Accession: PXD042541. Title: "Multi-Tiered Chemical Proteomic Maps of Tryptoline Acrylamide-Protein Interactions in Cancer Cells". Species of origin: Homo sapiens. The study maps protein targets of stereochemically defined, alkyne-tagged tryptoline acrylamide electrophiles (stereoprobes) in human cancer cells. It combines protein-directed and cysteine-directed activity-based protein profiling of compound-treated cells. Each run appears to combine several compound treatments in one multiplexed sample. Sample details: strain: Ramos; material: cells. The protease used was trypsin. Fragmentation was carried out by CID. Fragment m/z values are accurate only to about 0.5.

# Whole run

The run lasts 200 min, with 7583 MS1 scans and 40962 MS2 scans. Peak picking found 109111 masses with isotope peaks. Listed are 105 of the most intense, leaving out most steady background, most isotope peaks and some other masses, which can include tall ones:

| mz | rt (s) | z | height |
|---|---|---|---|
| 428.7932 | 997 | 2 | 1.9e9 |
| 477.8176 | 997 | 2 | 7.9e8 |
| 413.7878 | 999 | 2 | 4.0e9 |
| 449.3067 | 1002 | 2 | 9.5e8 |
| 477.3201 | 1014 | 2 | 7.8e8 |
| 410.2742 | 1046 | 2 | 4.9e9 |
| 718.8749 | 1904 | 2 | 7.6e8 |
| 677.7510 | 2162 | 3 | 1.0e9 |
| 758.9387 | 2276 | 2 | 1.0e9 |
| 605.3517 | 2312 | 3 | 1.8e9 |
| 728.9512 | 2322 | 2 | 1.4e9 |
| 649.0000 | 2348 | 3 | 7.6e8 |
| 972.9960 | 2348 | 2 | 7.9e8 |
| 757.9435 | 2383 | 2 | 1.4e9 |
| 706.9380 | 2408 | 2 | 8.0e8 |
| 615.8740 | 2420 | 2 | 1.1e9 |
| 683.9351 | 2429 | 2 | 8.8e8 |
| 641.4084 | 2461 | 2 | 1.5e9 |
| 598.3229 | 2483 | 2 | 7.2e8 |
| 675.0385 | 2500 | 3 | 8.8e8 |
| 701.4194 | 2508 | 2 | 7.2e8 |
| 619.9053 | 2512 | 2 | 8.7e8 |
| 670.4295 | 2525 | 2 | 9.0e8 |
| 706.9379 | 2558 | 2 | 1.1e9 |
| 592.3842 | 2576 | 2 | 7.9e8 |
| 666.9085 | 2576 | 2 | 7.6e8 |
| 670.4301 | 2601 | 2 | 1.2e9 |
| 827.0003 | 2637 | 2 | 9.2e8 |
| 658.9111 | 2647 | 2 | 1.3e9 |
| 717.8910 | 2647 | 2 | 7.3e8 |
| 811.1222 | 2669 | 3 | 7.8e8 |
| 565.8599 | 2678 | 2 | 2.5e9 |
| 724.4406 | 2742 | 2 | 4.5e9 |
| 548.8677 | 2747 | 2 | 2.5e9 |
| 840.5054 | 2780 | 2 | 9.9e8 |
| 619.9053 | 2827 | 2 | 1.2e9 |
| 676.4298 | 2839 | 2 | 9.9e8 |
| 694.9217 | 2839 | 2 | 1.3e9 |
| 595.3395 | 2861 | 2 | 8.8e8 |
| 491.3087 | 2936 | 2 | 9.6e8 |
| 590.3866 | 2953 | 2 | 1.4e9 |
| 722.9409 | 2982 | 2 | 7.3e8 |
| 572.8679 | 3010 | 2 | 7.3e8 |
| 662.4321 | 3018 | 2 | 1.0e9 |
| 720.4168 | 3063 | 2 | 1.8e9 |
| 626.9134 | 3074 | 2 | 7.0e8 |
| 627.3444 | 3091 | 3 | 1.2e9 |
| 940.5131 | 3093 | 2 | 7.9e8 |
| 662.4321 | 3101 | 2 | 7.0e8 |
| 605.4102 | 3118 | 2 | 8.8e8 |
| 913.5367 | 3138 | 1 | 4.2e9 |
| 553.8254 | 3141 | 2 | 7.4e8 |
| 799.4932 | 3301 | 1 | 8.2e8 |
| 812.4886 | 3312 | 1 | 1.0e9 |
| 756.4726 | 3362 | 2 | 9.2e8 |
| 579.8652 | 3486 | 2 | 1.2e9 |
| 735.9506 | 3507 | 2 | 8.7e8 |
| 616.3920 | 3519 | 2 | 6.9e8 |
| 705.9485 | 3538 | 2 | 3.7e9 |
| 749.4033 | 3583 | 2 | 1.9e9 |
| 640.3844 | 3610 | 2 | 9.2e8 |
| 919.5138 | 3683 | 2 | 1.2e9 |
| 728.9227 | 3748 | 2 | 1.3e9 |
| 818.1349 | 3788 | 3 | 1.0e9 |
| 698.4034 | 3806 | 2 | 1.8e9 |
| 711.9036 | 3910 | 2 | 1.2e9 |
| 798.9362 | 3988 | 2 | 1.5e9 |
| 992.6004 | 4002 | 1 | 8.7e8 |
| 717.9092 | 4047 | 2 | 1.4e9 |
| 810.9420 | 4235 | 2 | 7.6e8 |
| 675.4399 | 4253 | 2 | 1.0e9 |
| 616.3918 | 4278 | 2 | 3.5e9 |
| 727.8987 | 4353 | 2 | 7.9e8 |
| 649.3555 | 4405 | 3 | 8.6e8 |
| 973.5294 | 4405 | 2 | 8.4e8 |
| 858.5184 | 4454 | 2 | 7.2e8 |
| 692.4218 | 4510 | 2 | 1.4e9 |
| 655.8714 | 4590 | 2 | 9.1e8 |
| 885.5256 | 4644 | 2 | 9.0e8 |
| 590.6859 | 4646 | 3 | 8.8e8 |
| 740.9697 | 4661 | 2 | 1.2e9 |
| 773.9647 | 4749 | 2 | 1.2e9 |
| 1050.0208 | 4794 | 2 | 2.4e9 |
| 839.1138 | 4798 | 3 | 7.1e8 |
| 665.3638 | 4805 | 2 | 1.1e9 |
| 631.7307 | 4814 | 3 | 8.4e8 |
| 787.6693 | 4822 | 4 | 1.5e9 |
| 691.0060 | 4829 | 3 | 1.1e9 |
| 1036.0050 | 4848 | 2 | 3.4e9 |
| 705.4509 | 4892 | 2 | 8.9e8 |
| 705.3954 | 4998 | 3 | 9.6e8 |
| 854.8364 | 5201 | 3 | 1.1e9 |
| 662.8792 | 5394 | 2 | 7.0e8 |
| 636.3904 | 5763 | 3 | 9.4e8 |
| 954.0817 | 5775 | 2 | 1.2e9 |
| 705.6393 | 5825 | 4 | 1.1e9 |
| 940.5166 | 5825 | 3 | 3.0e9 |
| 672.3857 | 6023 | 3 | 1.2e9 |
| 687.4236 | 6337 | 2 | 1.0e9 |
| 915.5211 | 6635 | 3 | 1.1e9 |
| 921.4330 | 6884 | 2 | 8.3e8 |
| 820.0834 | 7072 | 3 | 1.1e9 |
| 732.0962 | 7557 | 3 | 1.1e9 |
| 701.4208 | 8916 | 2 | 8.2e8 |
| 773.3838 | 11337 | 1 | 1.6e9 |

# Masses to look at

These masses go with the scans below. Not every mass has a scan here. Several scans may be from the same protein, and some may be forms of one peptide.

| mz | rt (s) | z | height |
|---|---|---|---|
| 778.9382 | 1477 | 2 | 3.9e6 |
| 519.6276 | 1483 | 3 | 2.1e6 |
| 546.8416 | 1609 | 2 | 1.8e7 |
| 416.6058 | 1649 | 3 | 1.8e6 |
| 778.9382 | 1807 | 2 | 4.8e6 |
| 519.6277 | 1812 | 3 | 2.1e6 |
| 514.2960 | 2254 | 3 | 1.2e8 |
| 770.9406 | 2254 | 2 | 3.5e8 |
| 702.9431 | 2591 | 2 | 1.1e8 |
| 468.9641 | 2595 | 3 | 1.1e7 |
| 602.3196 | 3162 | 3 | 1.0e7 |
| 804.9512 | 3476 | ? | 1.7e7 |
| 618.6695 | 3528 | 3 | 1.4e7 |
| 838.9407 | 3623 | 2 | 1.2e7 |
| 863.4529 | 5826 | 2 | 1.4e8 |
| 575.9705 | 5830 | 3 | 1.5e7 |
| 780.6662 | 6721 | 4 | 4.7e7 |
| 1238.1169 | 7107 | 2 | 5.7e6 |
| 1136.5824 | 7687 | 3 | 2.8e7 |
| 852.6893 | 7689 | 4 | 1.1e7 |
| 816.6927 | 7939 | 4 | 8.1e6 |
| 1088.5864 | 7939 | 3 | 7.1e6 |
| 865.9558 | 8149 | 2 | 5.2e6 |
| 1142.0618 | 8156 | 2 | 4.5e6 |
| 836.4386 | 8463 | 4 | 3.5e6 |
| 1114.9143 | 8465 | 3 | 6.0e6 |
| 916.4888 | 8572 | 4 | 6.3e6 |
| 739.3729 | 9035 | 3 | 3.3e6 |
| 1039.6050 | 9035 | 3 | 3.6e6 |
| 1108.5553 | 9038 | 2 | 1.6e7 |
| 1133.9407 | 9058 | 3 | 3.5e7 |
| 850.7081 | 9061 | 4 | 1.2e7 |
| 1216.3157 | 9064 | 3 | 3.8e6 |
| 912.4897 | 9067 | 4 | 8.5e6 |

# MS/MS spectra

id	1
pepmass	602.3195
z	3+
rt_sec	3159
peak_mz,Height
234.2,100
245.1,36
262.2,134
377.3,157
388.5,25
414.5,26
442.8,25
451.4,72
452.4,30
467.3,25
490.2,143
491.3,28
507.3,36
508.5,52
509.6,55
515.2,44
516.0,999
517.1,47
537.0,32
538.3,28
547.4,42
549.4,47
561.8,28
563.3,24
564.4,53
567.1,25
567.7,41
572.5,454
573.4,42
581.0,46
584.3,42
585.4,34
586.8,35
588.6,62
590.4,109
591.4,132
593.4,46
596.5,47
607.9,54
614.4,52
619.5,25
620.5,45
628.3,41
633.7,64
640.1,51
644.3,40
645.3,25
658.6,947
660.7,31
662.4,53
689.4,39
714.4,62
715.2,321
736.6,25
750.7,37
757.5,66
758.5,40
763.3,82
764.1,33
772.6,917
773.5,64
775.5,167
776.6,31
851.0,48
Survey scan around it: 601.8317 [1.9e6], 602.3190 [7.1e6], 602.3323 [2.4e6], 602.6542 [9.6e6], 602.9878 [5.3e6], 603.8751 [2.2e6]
Ion assignments: 451.4 = y1 +K(+304.21) | 516.0 = y6²⁺ | 572.5 = y7²⁺ +I | 607.9 = y8²⁺ +A | 658.6 = y9²⁺ +T | 715.2 = y10²⁺ +L | 772.6 = y11²⁺ +D | 262.2 = b2 +NF | 377.3 = b3 +D | 490.2 = b4 +L | 591.4 = b5 +T | 662.4 = b6 +A | 775.5 = b7 +I | 245.1 = b2-NH3 | 234.2 = a2 | 452.4 = y1 isotope | 491.3 = b4 isotope | 776.6 = b7 isotope
Top hit: NFDLTAIPC(+57.02)ANHK(+304.21) (prob. 99%)
From: Acetyl-CoA carboxylase 1 (ACACA, Q13085)

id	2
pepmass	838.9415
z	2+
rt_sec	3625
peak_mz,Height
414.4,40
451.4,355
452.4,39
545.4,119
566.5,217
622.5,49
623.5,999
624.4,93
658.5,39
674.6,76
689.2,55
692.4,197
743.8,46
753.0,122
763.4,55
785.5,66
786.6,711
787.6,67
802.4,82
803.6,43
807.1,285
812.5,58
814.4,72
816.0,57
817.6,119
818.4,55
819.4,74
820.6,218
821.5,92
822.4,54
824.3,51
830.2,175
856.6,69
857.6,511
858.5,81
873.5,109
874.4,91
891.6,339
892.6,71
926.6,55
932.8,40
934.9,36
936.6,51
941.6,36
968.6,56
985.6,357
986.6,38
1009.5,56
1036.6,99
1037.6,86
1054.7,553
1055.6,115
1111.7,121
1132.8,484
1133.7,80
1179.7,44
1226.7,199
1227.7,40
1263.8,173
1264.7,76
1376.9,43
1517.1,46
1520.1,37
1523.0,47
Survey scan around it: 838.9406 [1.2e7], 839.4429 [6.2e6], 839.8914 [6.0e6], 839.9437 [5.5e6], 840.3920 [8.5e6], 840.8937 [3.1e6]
Ion assignments: 451.4 = y1 +K(+304.21) | 566.5 = y2 +D | 623.5 = y3 +G | 786.6 = y4 +Y | 857.6 = y5 +A | 985.6 = y6 +Q | 1132.8 = y7 +F | 1263.8 = y8 +M | 1376.9 = y9 +I | 689.2 = y9²⁺ | 753.0 = y10²⁺ +Q | 414.4 = b4 | 545.4 = b5 +M | 692.4 = b6 +F | 820.6 = b7 +Q | 891.6 = b8 +A | 1054.7 = b9 +Y | 1111.7 = b10 +G | 1226.7 = b11 +D | 968.6 = y6-NH3 | 674.6 = b6-H2O | 802.4 = b7-H2O | 873.5 = b8-H2O | 1036.6 = b9-H2O | 830.2 = precursor-H2O²⁺ | 452.4 = y1 isotope | 624.4 = y3 isotope | 787.6 = y4 isotope | 821.5 = b7 isotope | 858.5 = y5 isotope | 892.6 = b8 isotope | 986.6 = y6 isotope | 1055.6 = b9 isotope | 1133.7 = y7 isotope | 1227.7 = b11 isotope | 1264.7 = y8 isotope
Top hit: TAQIMFQAYGDK(+304.21) (prob. 99%)
From: Acetyl-CoA carboxylase 1 (ACACA, Q13085)

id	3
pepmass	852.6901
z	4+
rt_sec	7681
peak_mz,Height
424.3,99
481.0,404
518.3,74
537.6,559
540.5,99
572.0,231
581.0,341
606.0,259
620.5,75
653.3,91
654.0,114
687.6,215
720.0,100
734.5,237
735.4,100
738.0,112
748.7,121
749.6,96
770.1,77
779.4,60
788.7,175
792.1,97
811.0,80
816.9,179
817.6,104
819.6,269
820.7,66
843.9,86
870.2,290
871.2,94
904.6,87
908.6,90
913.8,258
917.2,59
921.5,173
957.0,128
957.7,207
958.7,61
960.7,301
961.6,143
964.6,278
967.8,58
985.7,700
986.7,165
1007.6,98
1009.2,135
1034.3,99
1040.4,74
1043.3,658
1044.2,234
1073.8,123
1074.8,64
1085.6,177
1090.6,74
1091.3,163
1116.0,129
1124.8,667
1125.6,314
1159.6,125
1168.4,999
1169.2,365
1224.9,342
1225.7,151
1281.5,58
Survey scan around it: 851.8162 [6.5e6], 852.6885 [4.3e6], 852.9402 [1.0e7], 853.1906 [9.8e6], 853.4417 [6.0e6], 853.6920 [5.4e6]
Ion assignments: 518.3 = y4 | 540.5 = y6²⁺ +K(+304.21)E | 606.0 = y7²⁺ +M | 687.6 = y8²⁺ +Y | 738.0 = y9²⁺ +T | 788.7 = y10²⁺ +T | 870.2 = y11²⁺ +Y | 913.8 = y12²⁺ +S | 957.0 = y13²⁺ +S | 985.7 = y14²⁺ +G | 1043.3 = y15²⁺ +D | 1124.8 = y16²⁺ +Y | 1168.4 = y17²⁺ +S | 1224.9 = y18²⁺ +L | 816.9 = y18³⁺ | 1281.5 = y19²⁺ +L | 620.5 = b3 +(+304.21)-LSD | 734.5 = b5 +GG | 960.7 = b7 +LL | 481.0 = b7²⁺ | 1073.8 = b8 +L | 537.6 = b8²⁺ | 581.0 = b9²⁺ +S | 748.7 = b12²⁺ +YDG | 792.1 = b13²⁺ +S | 917.2 = b15²⁺ +SY | 967.8 = b16²⁺ +T | 1009.2 = b17-H2O²⁺ | 1090.6 = b18-H2O²⁺ | 735.4 = b5 isotope | 961.6 = b7 isotope | 1074.8 = b8 isotope
Top hit: (+304.21)-LSDGGLLLSYDGSSYTTYMK(+304.21)EEVDR (prob. 99%)
From: Acetyl-CoA carboxylase 1 (ACACA, Q13085)

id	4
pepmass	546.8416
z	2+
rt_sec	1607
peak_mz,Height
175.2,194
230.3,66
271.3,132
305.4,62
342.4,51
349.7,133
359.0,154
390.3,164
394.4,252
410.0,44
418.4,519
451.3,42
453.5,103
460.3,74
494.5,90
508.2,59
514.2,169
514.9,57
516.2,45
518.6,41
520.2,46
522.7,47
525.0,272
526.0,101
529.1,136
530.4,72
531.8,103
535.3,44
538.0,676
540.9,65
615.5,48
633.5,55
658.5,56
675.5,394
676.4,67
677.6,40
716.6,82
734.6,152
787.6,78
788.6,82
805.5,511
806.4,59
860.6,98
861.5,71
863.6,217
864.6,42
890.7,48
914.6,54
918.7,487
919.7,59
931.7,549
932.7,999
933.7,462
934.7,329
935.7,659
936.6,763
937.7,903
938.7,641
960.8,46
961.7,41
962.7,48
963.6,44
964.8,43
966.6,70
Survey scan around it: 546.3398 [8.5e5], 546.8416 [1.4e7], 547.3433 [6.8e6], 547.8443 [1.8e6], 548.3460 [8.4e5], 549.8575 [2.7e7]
Ion assignments: 175.2 = y1 +R | 460.3 = y4 +TAL | 675.5 = y6 +QS | 418.4 = b1 +(+304.21)-I | 633.5 = b3 +QS | 734.6 = b4 +T | 805.5 = b5 +A | 918.7 = b6 +L | 271.3 = y2-NH3 | 342.4 = y3-NH3 | 530.4 = y5-NH3 | 658.5 = y6-NH3 | 615.5 = b3-H2O | 716.6 = b4-H2O | 787.6 = b5-H2O | 788.6 = b5-NH3 | 390.3 = a1 | 518.6 = a2 | 890.7 = a6 | 538.0 = precursor-H2O²⁺ | 676.4 = y6 isotope | 806.4 = b5 isotope | 919.7 = b6 isotope
Top hit: (+304.21)-IQSTALR (prob. 90%)
From: Acetyl-CoA carboxylase 1 (ACACA, Q13085)

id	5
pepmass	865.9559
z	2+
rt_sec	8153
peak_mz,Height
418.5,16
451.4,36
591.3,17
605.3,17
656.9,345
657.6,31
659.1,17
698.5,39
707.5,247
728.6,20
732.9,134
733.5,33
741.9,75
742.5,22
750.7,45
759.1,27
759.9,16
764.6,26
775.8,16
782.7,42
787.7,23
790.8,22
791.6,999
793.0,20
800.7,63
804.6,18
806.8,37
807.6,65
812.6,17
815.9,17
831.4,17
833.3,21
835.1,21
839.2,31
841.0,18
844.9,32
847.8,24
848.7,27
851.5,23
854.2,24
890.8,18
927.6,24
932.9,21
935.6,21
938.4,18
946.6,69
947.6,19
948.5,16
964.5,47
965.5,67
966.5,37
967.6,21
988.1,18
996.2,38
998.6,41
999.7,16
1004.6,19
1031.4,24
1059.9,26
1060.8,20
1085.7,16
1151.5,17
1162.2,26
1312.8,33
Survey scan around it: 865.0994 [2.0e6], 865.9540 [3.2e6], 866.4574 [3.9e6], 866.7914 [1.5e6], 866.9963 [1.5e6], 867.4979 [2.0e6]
Ion assignments: 733.5 = y7 | 764.6 = b4 | 927.6 = b5 +Y | 998.6 = b6 +A | 1312.8 = b9 +SNI | 707.5 = b10²⁺ +T | 999.7 = b6 isotope
Top hit: (+304.21)-EMAQYASNITSVL (prob. 85%)
From: Acetyl-CoA carboxylase 1 (ACACA, Q13085)

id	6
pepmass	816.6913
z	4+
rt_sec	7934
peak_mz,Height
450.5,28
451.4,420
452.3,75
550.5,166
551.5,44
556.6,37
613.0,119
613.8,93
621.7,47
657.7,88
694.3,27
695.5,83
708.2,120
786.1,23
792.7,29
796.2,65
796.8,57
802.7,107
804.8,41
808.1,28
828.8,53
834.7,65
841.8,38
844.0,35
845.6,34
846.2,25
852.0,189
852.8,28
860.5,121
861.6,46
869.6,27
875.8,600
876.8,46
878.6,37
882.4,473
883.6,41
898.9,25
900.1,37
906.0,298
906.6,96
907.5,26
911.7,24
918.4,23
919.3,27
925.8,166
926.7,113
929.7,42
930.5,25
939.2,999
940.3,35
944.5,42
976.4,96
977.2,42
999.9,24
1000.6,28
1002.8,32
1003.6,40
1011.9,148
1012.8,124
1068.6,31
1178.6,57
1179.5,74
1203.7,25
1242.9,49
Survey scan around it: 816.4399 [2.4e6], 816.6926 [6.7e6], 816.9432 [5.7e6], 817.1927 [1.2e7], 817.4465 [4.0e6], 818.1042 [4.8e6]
Ion assignments: 451.4 = y1 +K(+304.21) | 550.5 = y2 +V | 925.8 = y13²⁺ | 976.4 = y14²⁺ +T | 1011.9 = y15²⁺ +A | 860.5 = b5 | 657.7 = b10²⁺ | 708.2 = b11²⁺ +T | 906.0 = b15-H2O²⁺ or y22-H2O³⁺ | 452.3 = y1 isotope | 551.5 = y2 isotope | 861.6 = b5 isotope
Top hit: (+304.21)-IIEEAPATIATPAVFEHMEQC(+57.02)AVK(+304.21) (prob. 90%)
From: Acetyl-CoA carboxylase 1 (ACACA, Q13085)

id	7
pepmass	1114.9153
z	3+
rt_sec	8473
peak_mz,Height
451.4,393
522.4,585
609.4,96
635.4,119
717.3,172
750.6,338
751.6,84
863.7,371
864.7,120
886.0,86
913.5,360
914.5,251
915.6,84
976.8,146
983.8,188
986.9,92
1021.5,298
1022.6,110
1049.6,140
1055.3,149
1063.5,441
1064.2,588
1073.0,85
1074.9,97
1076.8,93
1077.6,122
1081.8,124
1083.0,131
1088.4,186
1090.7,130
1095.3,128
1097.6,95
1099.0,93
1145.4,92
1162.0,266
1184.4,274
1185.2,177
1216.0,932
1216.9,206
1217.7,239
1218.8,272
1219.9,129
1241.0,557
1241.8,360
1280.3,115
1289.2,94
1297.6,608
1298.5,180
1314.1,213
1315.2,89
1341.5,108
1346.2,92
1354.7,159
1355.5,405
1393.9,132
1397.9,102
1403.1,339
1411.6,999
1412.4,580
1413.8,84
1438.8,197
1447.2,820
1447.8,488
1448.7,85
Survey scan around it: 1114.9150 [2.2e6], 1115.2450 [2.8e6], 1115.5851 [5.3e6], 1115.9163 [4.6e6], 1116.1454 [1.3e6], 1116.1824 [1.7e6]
Ion assignments: 451.4 = y1 +K(+304.21) | 522.4 = y2 +A | 635.4 = y3 +I | 750.6 = y4 +D | 863.7 = y5 +L | 976.8 = y6 +I | 1218.8 = y8 +EL | 1216.0 = y20²⁺ | 1314.1 = y22²⁺ +PV | 717.3 = b6 | 913.5 = b8 +PV | 1184.4 = b22²⁺ | 1241.0 = b23²⁺ +I | 1297.6 = b24²⁺ +L | 1354.7 = b25²⁺ +D | 1411.6 = b26²⁺ +I | 1447.2 = b27²⁺ +A | 1049.6 = b10-H2O | 751.6 = y4 isotope | 864.7 = y5 isotope | 914.5 = b8 isotope | 1219.9 = y8 isotope
Top hit: MADHYVPVPGGPNNNNYANVELILDIAK(+304.21) (prob. 90%)
From: Acetyl-CoA carboxylase 1 (ACACA, Q13085)

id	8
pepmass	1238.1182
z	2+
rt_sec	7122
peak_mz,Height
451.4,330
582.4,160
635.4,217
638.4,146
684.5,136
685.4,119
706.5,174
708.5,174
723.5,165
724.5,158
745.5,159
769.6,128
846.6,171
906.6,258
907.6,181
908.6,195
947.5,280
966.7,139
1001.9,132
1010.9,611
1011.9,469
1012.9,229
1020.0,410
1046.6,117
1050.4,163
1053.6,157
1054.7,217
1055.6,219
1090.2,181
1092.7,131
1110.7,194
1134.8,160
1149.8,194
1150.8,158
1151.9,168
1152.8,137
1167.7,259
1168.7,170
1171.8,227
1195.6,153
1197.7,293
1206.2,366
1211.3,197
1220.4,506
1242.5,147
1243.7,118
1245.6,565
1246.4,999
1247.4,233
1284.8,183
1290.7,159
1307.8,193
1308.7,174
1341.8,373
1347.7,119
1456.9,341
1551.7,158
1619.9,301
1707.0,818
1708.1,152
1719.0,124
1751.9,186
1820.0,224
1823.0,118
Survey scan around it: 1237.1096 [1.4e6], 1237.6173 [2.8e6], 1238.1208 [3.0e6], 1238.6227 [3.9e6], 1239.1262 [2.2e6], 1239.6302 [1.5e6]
Ion assignments: 451.4 = y1 +K(+304.21) | 582.4 = y2 +M | 745.5 = y3 +Y | 846.6 = y4 +T | 947.5 = y5 +T | 1110.7 = y6 +Y | 1197.7 = y7 +S | 1284.8 = y8 +S | 1341.8 = y9 +G | 1456.9 = y10 +D | 1619.9 = y11 +Y | 1707.0 = y12 +S | 1820.0 = y13 +L | 769.6 = b8 | 1134.8 = b11 +SYD | 1092.7 = y6-H2O | 638.4 = b7-H2O | 1347.7 = b14-H2O | 1708.1 = y12 isotope
Top hit: LSDGGLLLSYDGSSYTTYMK(+304.21) (prob. 90%)
From: Acetyl-CoA carboxylase 1 (ACACA, Q13085)

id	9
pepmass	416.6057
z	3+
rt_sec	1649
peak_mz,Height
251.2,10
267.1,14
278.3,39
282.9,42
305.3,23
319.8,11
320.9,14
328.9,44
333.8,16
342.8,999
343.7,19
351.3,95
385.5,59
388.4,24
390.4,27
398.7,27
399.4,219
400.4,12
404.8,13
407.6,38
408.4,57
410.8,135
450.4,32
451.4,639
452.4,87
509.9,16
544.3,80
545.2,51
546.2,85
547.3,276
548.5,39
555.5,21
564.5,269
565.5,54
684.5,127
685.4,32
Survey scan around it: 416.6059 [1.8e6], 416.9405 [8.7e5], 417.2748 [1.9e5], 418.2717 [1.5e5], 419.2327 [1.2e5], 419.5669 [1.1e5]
Ion assignments: none
Top hit: no confident match

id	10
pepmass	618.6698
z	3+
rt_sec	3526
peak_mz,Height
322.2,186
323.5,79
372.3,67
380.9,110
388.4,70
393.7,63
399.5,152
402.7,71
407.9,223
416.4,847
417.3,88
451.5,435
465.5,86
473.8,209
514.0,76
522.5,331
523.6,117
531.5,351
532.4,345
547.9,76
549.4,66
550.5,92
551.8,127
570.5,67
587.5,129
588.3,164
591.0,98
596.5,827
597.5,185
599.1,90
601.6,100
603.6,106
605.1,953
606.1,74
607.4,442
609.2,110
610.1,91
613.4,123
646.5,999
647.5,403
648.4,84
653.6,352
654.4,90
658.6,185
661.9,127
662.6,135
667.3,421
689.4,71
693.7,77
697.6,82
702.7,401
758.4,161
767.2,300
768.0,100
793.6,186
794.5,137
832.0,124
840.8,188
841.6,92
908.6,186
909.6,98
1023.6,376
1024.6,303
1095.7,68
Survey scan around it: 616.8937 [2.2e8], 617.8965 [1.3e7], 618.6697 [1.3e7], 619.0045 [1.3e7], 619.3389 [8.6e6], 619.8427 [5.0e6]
Ion assignments: 322.2 = y2 +FR | 549.4 = y4 +NL | 793.6 = y6 +FP | 908.6 = y7 +D | 1023.6 = y8 +D | 547.9 = y9²⁺ +A | 661.9 = y11²⁺ +NN | 380.9 = b4²⁺ | 416.4 = b5²⁺ +A | 473.8 = b6²⁺ +D | 531.5 = b7²⁺ +D | 653.6 = b9²⁺ +FP | 767.2 = b11²⁺ +NL | 840.8 = b12²⁺ +F | 388.4 = y6-H2O²⁺ | 522.5 = b7-H2O²⁺ | 605.1 = y10²⁺ or b8²⁺ | 646.5 = y5 or b3 | 909.6 = y7 isotope | 1024.6 = y8 isotope
Top hit: K(+304.21)VNNADDFPNLFR (prob. 90%)
From: Acetyl-CoA carboxylase 1 (ACACA, Q13085)

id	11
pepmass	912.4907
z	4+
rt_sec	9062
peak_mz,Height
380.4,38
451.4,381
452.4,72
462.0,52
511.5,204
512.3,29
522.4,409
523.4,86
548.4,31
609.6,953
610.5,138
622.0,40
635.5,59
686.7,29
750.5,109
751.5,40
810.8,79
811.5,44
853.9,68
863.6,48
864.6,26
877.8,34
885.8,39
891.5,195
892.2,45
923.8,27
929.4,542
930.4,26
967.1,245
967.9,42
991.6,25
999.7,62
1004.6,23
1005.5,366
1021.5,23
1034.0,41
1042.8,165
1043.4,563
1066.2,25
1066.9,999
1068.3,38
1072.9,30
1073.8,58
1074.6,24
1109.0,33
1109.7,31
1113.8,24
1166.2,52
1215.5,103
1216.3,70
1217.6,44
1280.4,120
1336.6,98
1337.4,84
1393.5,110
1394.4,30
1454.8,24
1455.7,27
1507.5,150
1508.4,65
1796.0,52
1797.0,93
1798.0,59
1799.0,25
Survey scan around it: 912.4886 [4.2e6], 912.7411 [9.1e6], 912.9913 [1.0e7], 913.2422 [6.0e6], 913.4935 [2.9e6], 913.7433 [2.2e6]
Against scan 7, this peptide measures about 304.21 Da heavier. Shared peaks include that scan's y1, y2, y3, y4 and y5. Moved by the same mass, divided by the ion's charge: that scan's b6 to 1021.5, b8 to 1217.6, b22²⁺ to 1336.6.
Ion assignments: 451.4 = y1 +K(+304.21) | 522.4 = y2 +A | 635.5 = y3 +I | 750.5 = y4 +D | 863.6 = y5 +L | 1004.6 = y15²⁺ | 380.4 = b4²⁺ | 462.0 = b5²⁺ +Y | 1021.5 = b6 +V | 511.5 = b6²⁺ | 1217.6 = b8 +PV | 609.6 = b8²⁺ | 686.7 = b10²⁺ +PG | 877.8 = b14²⁺ | 991.6 = b16²⁺ +NN | 1336.6 = b22²⁺ | 1215.5 = b20²⁺ or y20²⁺ | 452.4 = y1 isotope | 523.4 = y2 isotope | 751.5 = y4 isotope | 864.6 = y5 isotope
Top hit: (+304.21)-MADHYVPVPGGPNNNNYANVELILDIAK(+304.21) (prob. 99%)
From: Acetyl-CoA carboxylase 1 (ACACA, Q13085)

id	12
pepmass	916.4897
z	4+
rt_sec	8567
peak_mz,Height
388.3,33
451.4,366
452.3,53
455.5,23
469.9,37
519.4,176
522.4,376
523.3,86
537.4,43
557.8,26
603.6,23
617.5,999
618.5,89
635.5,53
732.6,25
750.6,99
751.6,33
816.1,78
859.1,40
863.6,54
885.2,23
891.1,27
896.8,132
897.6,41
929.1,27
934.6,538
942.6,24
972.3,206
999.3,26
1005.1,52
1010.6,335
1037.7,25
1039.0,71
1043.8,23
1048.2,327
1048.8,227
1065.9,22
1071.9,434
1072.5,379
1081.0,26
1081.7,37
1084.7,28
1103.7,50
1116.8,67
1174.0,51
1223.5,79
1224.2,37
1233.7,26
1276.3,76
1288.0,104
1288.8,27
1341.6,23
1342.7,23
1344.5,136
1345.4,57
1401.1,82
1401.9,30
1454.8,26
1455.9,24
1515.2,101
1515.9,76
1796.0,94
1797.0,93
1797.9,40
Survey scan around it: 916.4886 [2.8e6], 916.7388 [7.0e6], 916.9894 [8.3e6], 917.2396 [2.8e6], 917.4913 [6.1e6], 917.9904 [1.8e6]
Against scan 11, this peptide measures about 16.00 Da heavier. Shared peaks include scan 11's y1, y2, y3, y4 and y5. Shifted by that mass, divided by the ion's charge: scan 11's b4²⁺ to 388.3, b5²⁺ to 469.9, b6 to 1037.7, b6²⁺ to 519.4, b8 to 1233.7.
Ion assignments: 451.4 = y1 +K(+304.21) | 522.4 = y2 +A | 635.5 = y3 +I | 750.6 = y4 +D | 863.6 = y5 +L | 388.3 = b4²⁺ | 469.9 = b5²⁺ +Y | 1037.7 = b6 +V | 519.4 = b6²⁺ | 1233.7 = b8 +PV | 942.6 = b15²⁺ | 1081.0 = b17²⁺ +NY | 1223.5 = b20²⁺ +ANV | 1288.0 = b21²⁺ +E | 1344.5 = b22²⁺ +L | 1401.1 = b23²⁺ +I | 1515.2 = b25²⁺ +LD | 732.6 = y4-H2O | 617.5 = b8²⁺ or y3-H2O | 1072.5 = b17-H2O²⁺ or b17-NH3²⁺ | 751.6 = y4 isotope
Top hit: (+304.21)-M(+15.99)ADHYVPVPGGPNNNNYANVELILDIAK(+304.21) (prob. 99%)
From: Acetyl-CoA carboxylase 1 (ACACA, Q13085)

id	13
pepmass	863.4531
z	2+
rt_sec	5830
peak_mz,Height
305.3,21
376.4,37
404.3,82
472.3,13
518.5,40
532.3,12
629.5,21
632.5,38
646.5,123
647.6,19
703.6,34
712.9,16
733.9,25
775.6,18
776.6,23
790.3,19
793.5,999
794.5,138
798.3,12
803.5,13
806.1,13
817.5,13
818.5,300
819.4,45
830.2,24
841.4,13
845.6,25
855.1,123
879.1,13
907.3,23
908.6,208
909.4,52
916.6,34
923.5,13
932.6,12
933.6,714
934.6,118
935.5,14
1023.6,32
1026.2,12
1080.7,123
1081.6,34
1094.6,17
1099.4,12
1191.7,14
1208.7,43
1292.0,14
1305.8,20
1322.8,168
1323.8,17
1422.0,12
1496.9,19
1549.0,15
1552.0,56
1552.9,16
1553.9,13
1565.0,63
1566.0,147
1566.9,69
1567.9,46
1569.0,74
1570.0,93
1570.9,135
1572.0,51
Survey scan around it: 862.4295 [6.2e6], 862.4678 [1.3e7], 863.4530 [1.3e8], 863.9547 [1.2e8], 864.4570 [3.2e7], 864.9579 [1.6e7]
Relative to scan 10, the neutral mass is about 128.10 Da lighter. Recurring here: that scan's y6, y7 and y8.
Ion assignments: 646.5 = y5 | 793.5 = y6 +F | 908.6 = y7 +D | 1023.6 = y8 +D | 1208.7 = y10 +NA | 1322.8 = y11 +N | 404.3 = b1 +(+304.21)-V | 518.5 = b2 +N | 632.5 = b3 +N | 703.6 = b4 +A | 818.5 = b5 +D | 933.6 = b6 +D | 1080.7 = b7 +F | 1552.0 = b11 | 305.3 = y2-NH3 | 629.5 = y5-NH3 | 776.6 = y6-NH3 | 916.6 = b6-NH3 | 376.4 = a1 | 647.6 = y5 isotope | 794.5 = y6 isotope | 819.4 = b5 isotope | 909.4 = y7 isotope | 934.6 = b6 isotope | 1081.6 = b7 isotope | 1323.8 = y11 isotope | 1552.9 = b11 isotope
Top hit: (+304.21)-VNNADDFPNLFR (prob. 99%)
From: Acetyl-CoA carboxylase 1 (ACACA, Q13085)

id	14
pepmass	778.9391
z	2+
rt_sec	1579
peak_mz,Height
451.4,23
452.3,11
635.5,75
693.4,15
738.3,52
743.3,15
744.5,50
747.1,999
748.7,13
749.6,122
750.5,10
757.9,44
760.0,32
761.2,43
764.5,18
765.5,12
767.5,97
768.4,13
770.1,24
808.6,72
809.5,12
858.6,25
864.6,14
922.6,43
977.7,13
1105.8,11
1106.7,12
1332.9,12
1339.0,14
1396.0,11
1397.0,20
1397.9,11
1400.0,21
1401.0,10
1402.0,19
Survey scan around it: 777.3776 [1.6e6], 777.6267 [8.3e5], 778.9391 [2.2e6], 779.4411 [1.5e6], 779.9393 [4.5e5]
Ion assignments: 451.4 = y1 +K(+304.21) | 635.5 = y3 +PS | 749.6 = y4 +N | 808.6 = b4 | 922.6 = b5 +N | 1106.7 = b7 +PS | 770.1 = precursor-H2O²⁺ | 750.5 = y4 isotope | 809.5 = b4 isotope
Top hit: (+304.21)-M(+15.99)QLDNPSK(+304.21) (prob. 99%)
From: Acetyl-CoA carboxylase 1 (ACACA, Q13085)

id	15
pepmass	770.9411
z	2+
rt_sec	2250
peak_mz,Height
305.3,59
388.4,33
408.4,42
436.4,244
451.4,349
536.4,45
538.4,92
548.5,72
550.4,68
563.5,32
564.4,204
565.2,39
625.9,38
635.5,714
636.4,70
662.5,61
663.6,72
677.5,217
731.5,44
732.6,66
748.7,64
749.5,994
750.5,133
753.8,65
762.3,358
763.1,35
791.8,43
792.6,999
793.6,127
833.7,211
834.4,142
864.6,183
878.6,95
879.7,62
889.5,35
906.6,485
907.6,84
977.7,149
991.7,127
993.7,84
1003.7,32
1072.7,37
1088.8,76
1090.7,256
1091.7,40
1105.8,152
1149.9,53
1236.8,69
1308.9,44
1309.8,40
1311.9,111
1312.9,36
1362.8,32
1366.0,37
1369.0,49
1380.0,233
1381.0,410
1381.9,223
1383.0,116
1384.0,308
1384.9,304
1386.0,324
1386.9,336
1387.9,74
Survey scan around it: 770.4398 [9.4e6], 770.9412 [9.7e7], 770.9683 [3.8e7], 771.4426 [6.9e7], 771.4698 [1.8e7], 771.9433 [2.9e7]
Against scan 14, the neutral mass is about 16.00 Da lighter. Shared peaks include that scan's y1, y3 and y4. Shifted by that mass: that scan's b4 to 792.6, b5 to 906.6, b7 to 1090.7.
Ion assignments: 451.4 = y1 +K(+304.21) | 538.4 = y2 +S | 635.5 = y3 +P | 749.5 = y4 +N | 864.6 = y5 +D | 977.7 = y6 +L | 1105.8 = y7 +Q | 436.4 = b1 +(+304.21)-M | 564.4 = b2 +Q | 677.5 = b3 +L | 792.6 = b4 +D | 906.6 = b5 +N | 1003.7 = b6 +P | 1090.7 = b7 +S | 731.5 = y4-H2O | 732.6 = y4-NH3 | 1088.8 = y7-NH3 | 889.5 = b5-NH3 | 1072.7 = b7-H2O | 408.4 = a1 | 536.4 = a2 | 878.6 = a5 | 762.3 = precursor-H2O²⁺ | 565.2 = b2 isotope | 636.4 = y3 isotope | 750.5 = y4 isotope | 793.6 = b4 isotope | 907.6 = b5 isotope | 1091.7 = b7 isotope
Top hit: (+304.21)-MQLDNPSK(+304.21) (prob. 99%)
From: Acetyl-CoA carboxylase 1 (ACACA, Q13085)

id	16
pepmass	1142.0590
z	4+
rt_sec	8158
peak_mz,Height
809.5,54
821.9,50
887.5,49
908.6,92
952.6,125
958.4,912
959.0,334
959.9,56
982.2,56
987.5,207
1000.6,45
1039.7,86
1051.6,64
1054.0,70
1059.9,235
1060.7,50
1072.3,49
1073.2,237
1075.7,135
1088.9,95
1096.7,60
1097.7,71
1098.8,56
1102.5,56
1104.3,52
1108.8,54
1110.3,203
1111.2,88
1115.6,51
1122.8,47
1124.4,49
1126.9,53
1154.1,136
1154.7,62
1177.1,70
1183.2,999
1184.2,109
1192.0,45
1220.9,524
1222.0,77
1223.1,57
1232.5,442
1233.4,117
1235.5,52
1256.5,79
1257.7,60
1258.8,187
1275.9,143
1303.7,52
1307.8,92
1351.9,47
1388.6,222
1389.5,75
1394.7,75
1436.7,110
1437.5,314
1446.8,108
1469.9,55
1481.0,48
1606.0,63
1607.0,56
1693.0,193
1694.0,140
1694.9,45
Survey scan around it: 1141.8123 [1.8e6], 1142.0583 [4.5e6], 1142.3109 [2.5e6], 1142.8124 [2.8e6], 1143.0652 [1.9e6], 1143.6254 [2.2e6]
Ion assignments: 1059.9 = y16²⁺ | 1183.2 = y18²⁺ +TF | 1232.5 = y19²⁺ +P | 1275.9 = y20²⁺ +S | 1388.6 = y22²⁺ +PQ | 1436.7 = y23²⁺ +P | 958.4 = y23³⁺ | 987.5 = y24³⁺ +S | 809.5 = b4 | 908.6 = b5 +V | 1039.7 = b6 +M | 1096.7 = b7 +G | 1256.5 = b8 +C(+57.02) | 1469.9 = b24²⁺ | 1307.8 = y8-H2O | 1693.0 = b28-H2O²⁺ or b12
Top hit: (+304.21)-IFDEVMGC(+57.02)FSDSPPQSPTFPEAGHTSLYDEDK(+304.21)VPR selected as M+1 (prob. 85%); or (+304.21)-IFDEVMGC(+57.02)FSDSPPQ(+0.98)SPTFPEAGHTSLYDEDK(+304.21)VPR (prob. 5%)
From: Acetyl-CoA carboxylase 1 (ACACA, Q13085)

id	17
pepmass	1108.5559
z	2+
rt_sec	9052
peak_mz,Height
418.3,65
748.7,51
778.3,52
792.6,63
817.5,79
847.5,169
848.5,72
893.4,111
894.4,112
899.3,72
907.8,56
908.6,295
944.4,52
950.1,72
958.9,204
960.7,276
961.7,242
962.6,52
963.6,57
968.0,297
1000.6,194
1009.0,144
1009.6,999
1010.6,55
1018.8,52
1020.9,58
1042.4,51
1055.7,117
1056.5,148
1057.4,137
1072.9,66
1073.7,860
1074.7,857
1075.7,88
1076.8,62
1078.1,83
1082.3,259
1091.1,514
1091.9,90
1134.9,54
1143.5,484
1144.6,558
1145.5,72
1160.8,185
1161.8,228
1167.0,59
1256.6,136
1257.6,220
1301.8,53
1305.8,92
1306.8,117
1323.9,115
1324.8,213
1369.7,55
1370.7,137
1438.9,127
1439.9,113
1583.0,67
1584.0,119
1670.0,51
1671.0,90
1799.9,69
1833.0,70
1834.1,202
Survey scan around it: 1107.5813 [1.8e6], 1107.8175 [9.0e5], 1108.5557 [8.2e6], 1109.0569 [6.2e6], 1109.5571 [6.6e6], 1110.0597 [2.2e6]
Ion assignments: 778.3 = y7 | 893.4 = y8 +D | 1056.5 = y9 +Y | 1143.5 = y10 +S | 1256.6 = y11 +L | 1369.7 = y12 +L | 418.3 = b1 +(+304.21)-L | 847.5 = b6 | 960.7 = b7 +L | 1073.7 = b8 +L | 1160.8 = b9 +S | 1323.9 = b10 +Y | 1438.9 = b11 +D | 1583.0 = b13 +GS | 1670.0 = b14 +S | 1833.0 = b15 +Y | 1055.7 = b8-H2O | 1305.8 = b10-H2O | 848.5 = b6 isotope | 1439.9 = b11 isotope
Top hit: (+304.21)-LSDGGLLLSYDGSSYTTY (prob. 99%)
From: Acetyl-CoA carboxylase 1 (ACACA, Q13085)

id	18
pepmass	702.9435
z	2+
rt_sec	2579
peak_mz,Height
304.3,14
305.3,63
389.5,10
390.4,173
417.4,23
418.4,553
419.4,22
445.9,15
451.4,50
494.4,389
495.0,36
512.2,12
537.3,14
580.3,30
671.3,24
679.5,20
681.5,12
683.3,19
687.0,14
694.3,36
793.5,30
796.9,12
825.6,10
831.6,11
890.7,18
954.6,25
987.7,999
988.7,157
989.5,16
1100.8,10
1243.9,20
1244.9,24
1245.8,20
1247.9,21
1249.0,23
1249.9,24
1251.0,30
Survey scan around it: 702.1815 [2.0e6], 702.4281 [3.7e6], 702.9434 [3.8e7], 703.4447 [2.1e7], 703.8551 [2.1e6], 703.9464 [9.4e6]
Ion assignments: 451.4 = y1 +K(+304.21) | 580.3 = y2 +E | 679.5 = y3 +V | 793.5 = y4 +N | 987.7 = y6 +PP | 494.4 = y6²⁺ | 418.4 = b1 +(+304.21)-I | 825.6 = b5 | 954.6 = b6 +E | 390.4 = a1 | 419.4 = b1 isotope | 988.7 = y6 isotope
Top hit: (+304.21)-IPPNVEK(+304.21) (prob. 99%)
From: Acetyl-CoA carboxylase 1 (ACACA, Q13085)

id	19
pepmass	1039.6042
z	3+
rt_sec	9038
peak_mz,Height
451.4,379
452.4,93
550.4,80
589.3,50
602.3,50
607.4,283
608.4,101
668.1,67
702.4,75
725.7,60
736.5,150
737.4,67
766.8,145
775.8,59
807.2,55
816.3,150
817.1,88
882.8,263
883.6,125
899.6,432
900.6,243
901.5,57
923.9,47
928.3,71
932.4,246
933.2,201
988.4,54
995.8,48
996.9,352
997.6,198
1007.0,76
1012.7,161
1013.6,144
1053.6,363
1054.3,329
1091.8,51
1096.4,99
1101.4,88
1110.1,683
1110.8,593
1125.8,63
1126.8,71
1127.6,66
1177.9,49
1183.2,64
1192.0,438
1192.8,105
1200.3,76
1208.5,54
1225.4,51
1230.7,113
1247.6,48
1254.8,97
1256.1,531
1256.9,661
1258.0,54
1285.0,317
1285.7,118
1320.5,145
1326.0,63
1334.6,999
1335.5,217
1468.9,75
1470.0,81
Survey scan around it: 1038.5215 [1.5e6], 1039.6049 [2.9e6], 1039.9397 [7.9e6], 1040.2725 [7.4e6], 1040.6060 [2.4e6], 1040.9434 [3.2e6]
Ion assignments: 451.4 = y1 +K(+304.21) | 550.4 = y2 +V | 607.4 = y3 +G | 736.5 = y4 +E | 899.6 = y5 +Y | 1012.7 = y6 +I | 1125.8 = y7 +L | 1254.8 = y8 +E | 1468.9 = y10 +DV | 1208.5 = y19²⁺ | 589.3 = b3 +(+304.21)-GQV | 702.4 = b4 +L | 668.1 = b10²⁺ | 882.8 = b14²⁺ | 932.4 = b15²⁺ +V | 996.9 = b16²⁺ +E | 1053.6 = b17²⁺ +L | 1110.1 = b18²⁺ +I | 1256.1 = b20²⁺ +YE | 452.4 = y1 isotope | 608.4 = y3 isotope | 737.4 = y4 isotope | 900.6 = y5 isotope | 1470.0 = y10 isotope
Top hit: (+304.21)-GQVLPAHTLLNTVDVELIYEGVK(+304.21) (prob. 99%)
From: Acetyl-CoA carboxylase 1 (ACACA, Q13085)

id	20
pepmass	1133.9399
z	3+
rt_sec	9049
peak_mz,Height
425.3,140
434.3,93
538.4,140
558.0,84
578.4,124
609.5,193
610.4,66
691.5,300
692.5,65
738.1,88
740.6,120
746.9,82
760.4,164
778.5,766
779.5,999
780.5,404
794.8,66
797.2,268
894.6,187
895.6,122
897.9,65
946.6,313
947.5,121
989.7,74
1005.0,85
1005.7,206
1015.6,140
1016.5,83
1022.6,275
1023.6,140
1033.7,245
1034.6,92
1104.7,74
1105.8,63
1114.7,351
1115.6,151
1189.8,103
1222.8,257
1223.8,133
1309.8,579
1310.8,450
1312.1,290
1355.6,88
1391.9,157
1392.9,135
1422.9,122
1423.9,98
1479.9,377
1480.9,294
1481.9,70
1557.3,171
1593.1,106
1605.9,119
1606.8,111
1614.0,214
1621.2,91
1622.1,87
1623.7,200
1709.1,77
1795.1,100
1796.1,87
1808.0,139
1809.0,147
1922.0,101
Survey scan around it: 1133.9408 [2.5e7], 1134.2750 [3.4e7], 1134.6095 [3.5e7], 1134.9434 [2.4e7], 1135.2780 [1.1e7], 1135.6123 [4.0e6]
Ion assignments: 425.3 = y3 +HIR | 538.4 = y4 +L | 609.5 = y5 +A | 779.5 = y7 +GL | 894.6 = y8 +D | 1022.6 = y9 +Q | 1222.8 = y11 +SL | 1309.8 = y12 +S | 1422.9 = y13 +I | 1479.9 = y14 +G | 740.6 = y14²⁺ | 1593.1 = y15 +L | 797.2 = y15²⁺ | 1795.1 = y17 +SD | 1005.0 = y19²⁺ +TL | 1355.6 = y27²⁺ | 434.3 = b1 +(+304.21)-E | 578.4 = b3 +GS | 691.5 = b4 +L | 778.5 = b5 +S | 946.6 = b7 +PA | 1033.7 = b8 +S | 1391.9 = b12 | 1605.9 = b14 +TL | 1808.0 = b16 +SD | 1557.3 = b29²⁺ | 760.4 = b5-H2O | 1015.6 = b8-H2O | 1114.7 = b9-H2O | 1104.7 = a9 | 1189.8 = b10 or b22²⁺ | 610.4 = y5 isotope | 692.5 = b4 isotope | 780.5 = y7 isotope | 895.6 = y8 isotope | 947.5 = b7 isotope | 1016.5 = b8-H2O isotope | 1023.6 = y9 isotope | 1034.6 = b8 isotope | 1115.6 = b9-H2O isotope | 1223.8 = y11 isotope | 1310.8 = y12 isotope | 1392.9 = b12 isotope | 1423.9 = y13 isotope | 1480.9 = y14 isotope | 1606.8 = b14 isotope | 1796.1 = y17 isotope | 1809.0 = b16 isotope
Top hit: (+304.21)-EGSLSPASVGSDTLSDLGISSLQDGLALHIR (prob. 99%)
From: Acetyl-CoA carboxylase 1 (ACACA, Q13085)

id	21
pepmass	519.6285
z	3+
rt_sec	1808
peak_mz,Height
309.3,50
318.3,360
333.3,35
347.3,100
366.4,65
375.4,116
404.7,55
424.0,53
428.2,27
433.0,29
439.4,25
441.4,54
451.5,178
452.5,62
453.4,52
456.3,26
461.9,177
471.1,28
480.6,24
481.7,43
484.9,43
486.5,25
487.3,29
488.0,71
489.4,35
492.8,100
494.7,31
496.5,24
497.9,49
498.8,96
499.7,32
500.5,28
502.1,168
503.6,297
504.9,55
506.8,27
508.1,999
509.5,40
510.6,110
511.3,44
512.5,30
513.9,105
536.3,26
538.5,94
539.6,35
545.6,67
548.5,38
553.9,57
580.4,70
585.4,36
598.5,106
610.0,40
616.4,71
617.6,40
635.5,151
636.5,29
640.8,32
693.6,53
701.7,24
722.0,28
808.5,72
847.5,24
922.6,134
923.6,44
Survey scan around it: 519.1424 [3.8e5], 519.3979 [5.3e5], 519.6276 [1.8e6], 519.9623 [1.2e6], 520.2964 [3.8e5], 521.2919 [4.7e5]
The same neutral mass as scan 14, in a different charge state, but 4 min later. Shared peaks include that scan's b4, b5, y1 and y3.
Ion assignments: 451.5 = y1 +K(+304.21) | 538.5 = y2 +S | 635.5 = y3 +P | 318.3 = y3²⁺ | 375.4 = y4²⁺ +N | 489.4 = y6²⁺ +LD | 580.4 = b2 +(+304.21)-M(+15.99)Q | 693.6 = b3 +L | 347.3 = b3²⁺ | 808.5 = b4 +D | 922.6 = b5 +N | 461.9 = b5²⁺ | 510.6 = b6²⁺ +P | 513.9 = precursor-H2O³⁺ | 539.6 = y2 isotope | 636.5 = y3 isotope | 923.6 = b5 isotope
Top hit: (+304.21)-M(+15.99)QLDNPSK(+304.21) (prob. 99%)
From: Acetyl-CoA carboxylase 1 (ACACA, Q13085)

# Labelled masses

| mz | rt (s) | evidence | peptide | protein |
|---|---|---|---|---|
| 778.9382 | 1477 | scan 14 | (+304.21)-M(+15.99)QLDNPSK(+304.21) | ACACA |
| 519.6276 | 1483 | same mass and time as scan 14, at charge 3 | (+304.21)-M(+15.99)QLDNPSK(+304.21) | ACACA |
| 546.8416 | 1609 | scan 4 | (+304.21)-IQSTALR | ACACA |
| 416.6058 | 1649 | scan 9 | unknown | - |
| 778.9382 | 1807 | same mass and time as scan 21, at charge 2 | (+304.21)-M(+15.99)QLDNPSK(+304.21) | ACACA |
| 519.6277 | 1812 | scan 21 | (+304.21)-M(+15.99)QLDNPSK(+304.21) | ACACA |
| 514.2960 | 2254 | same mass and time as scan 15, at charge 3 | (+304.21)-MQLDNPSK(+304.21) | ACACA |
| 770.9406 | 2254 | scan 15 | (+304.21)-MQLDNPSK(+304.21) | ACACA |
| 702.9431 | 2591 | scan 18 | (+304.21)-IPPNVEK(+304.21) | ACACA |
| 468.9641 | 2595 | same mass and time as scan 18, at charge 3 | (+304.21)-IPPNVEK(+304.21) | ACACA |
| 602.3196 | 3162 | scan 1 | NFDLTAIPC(+57.02)ANHK(+304.21) | ACACA |
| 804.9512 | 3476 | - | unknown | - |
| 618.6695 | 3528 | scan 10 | K(+304.21)VNNADDFPNLFR | ACACA |
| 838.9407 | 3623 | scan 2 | TAQIMFQAYGDK(+304.21) | ACACA |
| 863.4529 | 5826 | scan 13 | (+304.21)-VNNADDFPNLFR | ACACA |
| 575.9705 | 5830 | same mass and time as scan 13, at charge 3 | (+304.21)-VNNADDFPNLFR | ACACA |
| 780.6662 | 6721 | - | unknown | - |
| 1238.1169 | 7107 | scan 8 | LSDGGLLLSYDGSSYTTYMK(+304.21) | ACACA |
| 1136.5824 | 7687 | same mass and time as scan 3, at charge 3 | (+304.21)-LSDGGLLLSYDGSSYTTYMK(+304.21)EEVDR | ACACA |
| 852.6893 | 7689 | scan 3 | (+304.21)-LSDGGLLLSYDGSSYTTYMK(+304.21)EEVDR | ACACA |
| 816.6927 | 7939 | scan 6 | (+304.21)-IIEEAPATIATPAVFEHMEQC(+57.02)AVK(+304.21) | ACACA |
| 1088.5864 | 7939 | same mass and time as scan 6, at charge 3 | (+304.21)-IIEEAPATIATPAVFEHMEQC(+57.02)AVK(+304.21) | ACACA |
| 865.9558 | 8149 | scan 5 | (+304.21)-EMAQYASNITSVL | ACACA |
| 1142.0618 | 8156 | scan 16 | (+304.21)-IFDEVMGC(+57.02)FSDSPPQSPTFPEAGHTSLYDEDK(+304.21)VPR selected as M+1 | ACACA |
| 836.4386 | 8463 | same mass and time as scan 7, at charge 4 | MADHYVPVPGGPNNNNYANVELILDIAK(+304.21) | ACACA |
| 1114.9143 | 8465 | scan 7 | MADHYVPVPGGPNNNNYANVELILDIAK(+304.21) | ACACA |
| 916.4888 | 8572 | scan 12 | (+304.21)-M(+15.99)ADHYVPVPGGPNNNNYANVELILDIAK(+304.21) | ACACA |
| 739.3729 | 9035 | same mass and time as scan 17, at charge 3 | (+304.21)-LSDGGLLLSYDGSSYTTY | ACACA |
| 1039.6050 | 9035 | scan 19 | (+304.21)-GQVLPAHTLLNTVDVELIYEGVK(+304.21) | ACACA |
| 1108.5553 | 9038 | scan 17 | (+304.21)-LSDGGLLLSYDGSSYTTY | ACACA |
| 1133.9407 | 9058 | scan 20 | (+304.21)-EGSLSPASVGSDTLSDLGISSLQDGLALHIR | ACACA |
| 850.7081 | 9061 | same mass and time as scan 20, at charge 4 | (+304.21)-EGSLSPASVGSDTLSDLGISSLQDGLALHIR | ACACA |
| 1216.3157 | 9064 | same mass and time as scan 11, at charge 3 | (+304.21)-MADHYVPVPGGPNNNNYANVELILDIAK(+304.21) | ACACA |
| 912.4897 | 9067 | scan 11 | (+304.21)-MADHYVPVPGGPNNNNYANVELILDIAK(+304.21) | ACACA |

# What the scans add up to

- Scans 1, 2, 3, 4, 5, 6, 7, 8, 10, 11, 12, 13, 14, 15, 16, 17, 18, 19, 20 and 21: 16 peptides of Acetyl-CoA carboxylase 1 (ACACA, Q13085). These scans cover residues 46-76, 171-198, 323-335, 387-410, 658-680, 709-733, 818-825, 839-845, 910-916, 921-933, 1248-1282, 1388-1400 and 1553-1564 of its 2346 residues.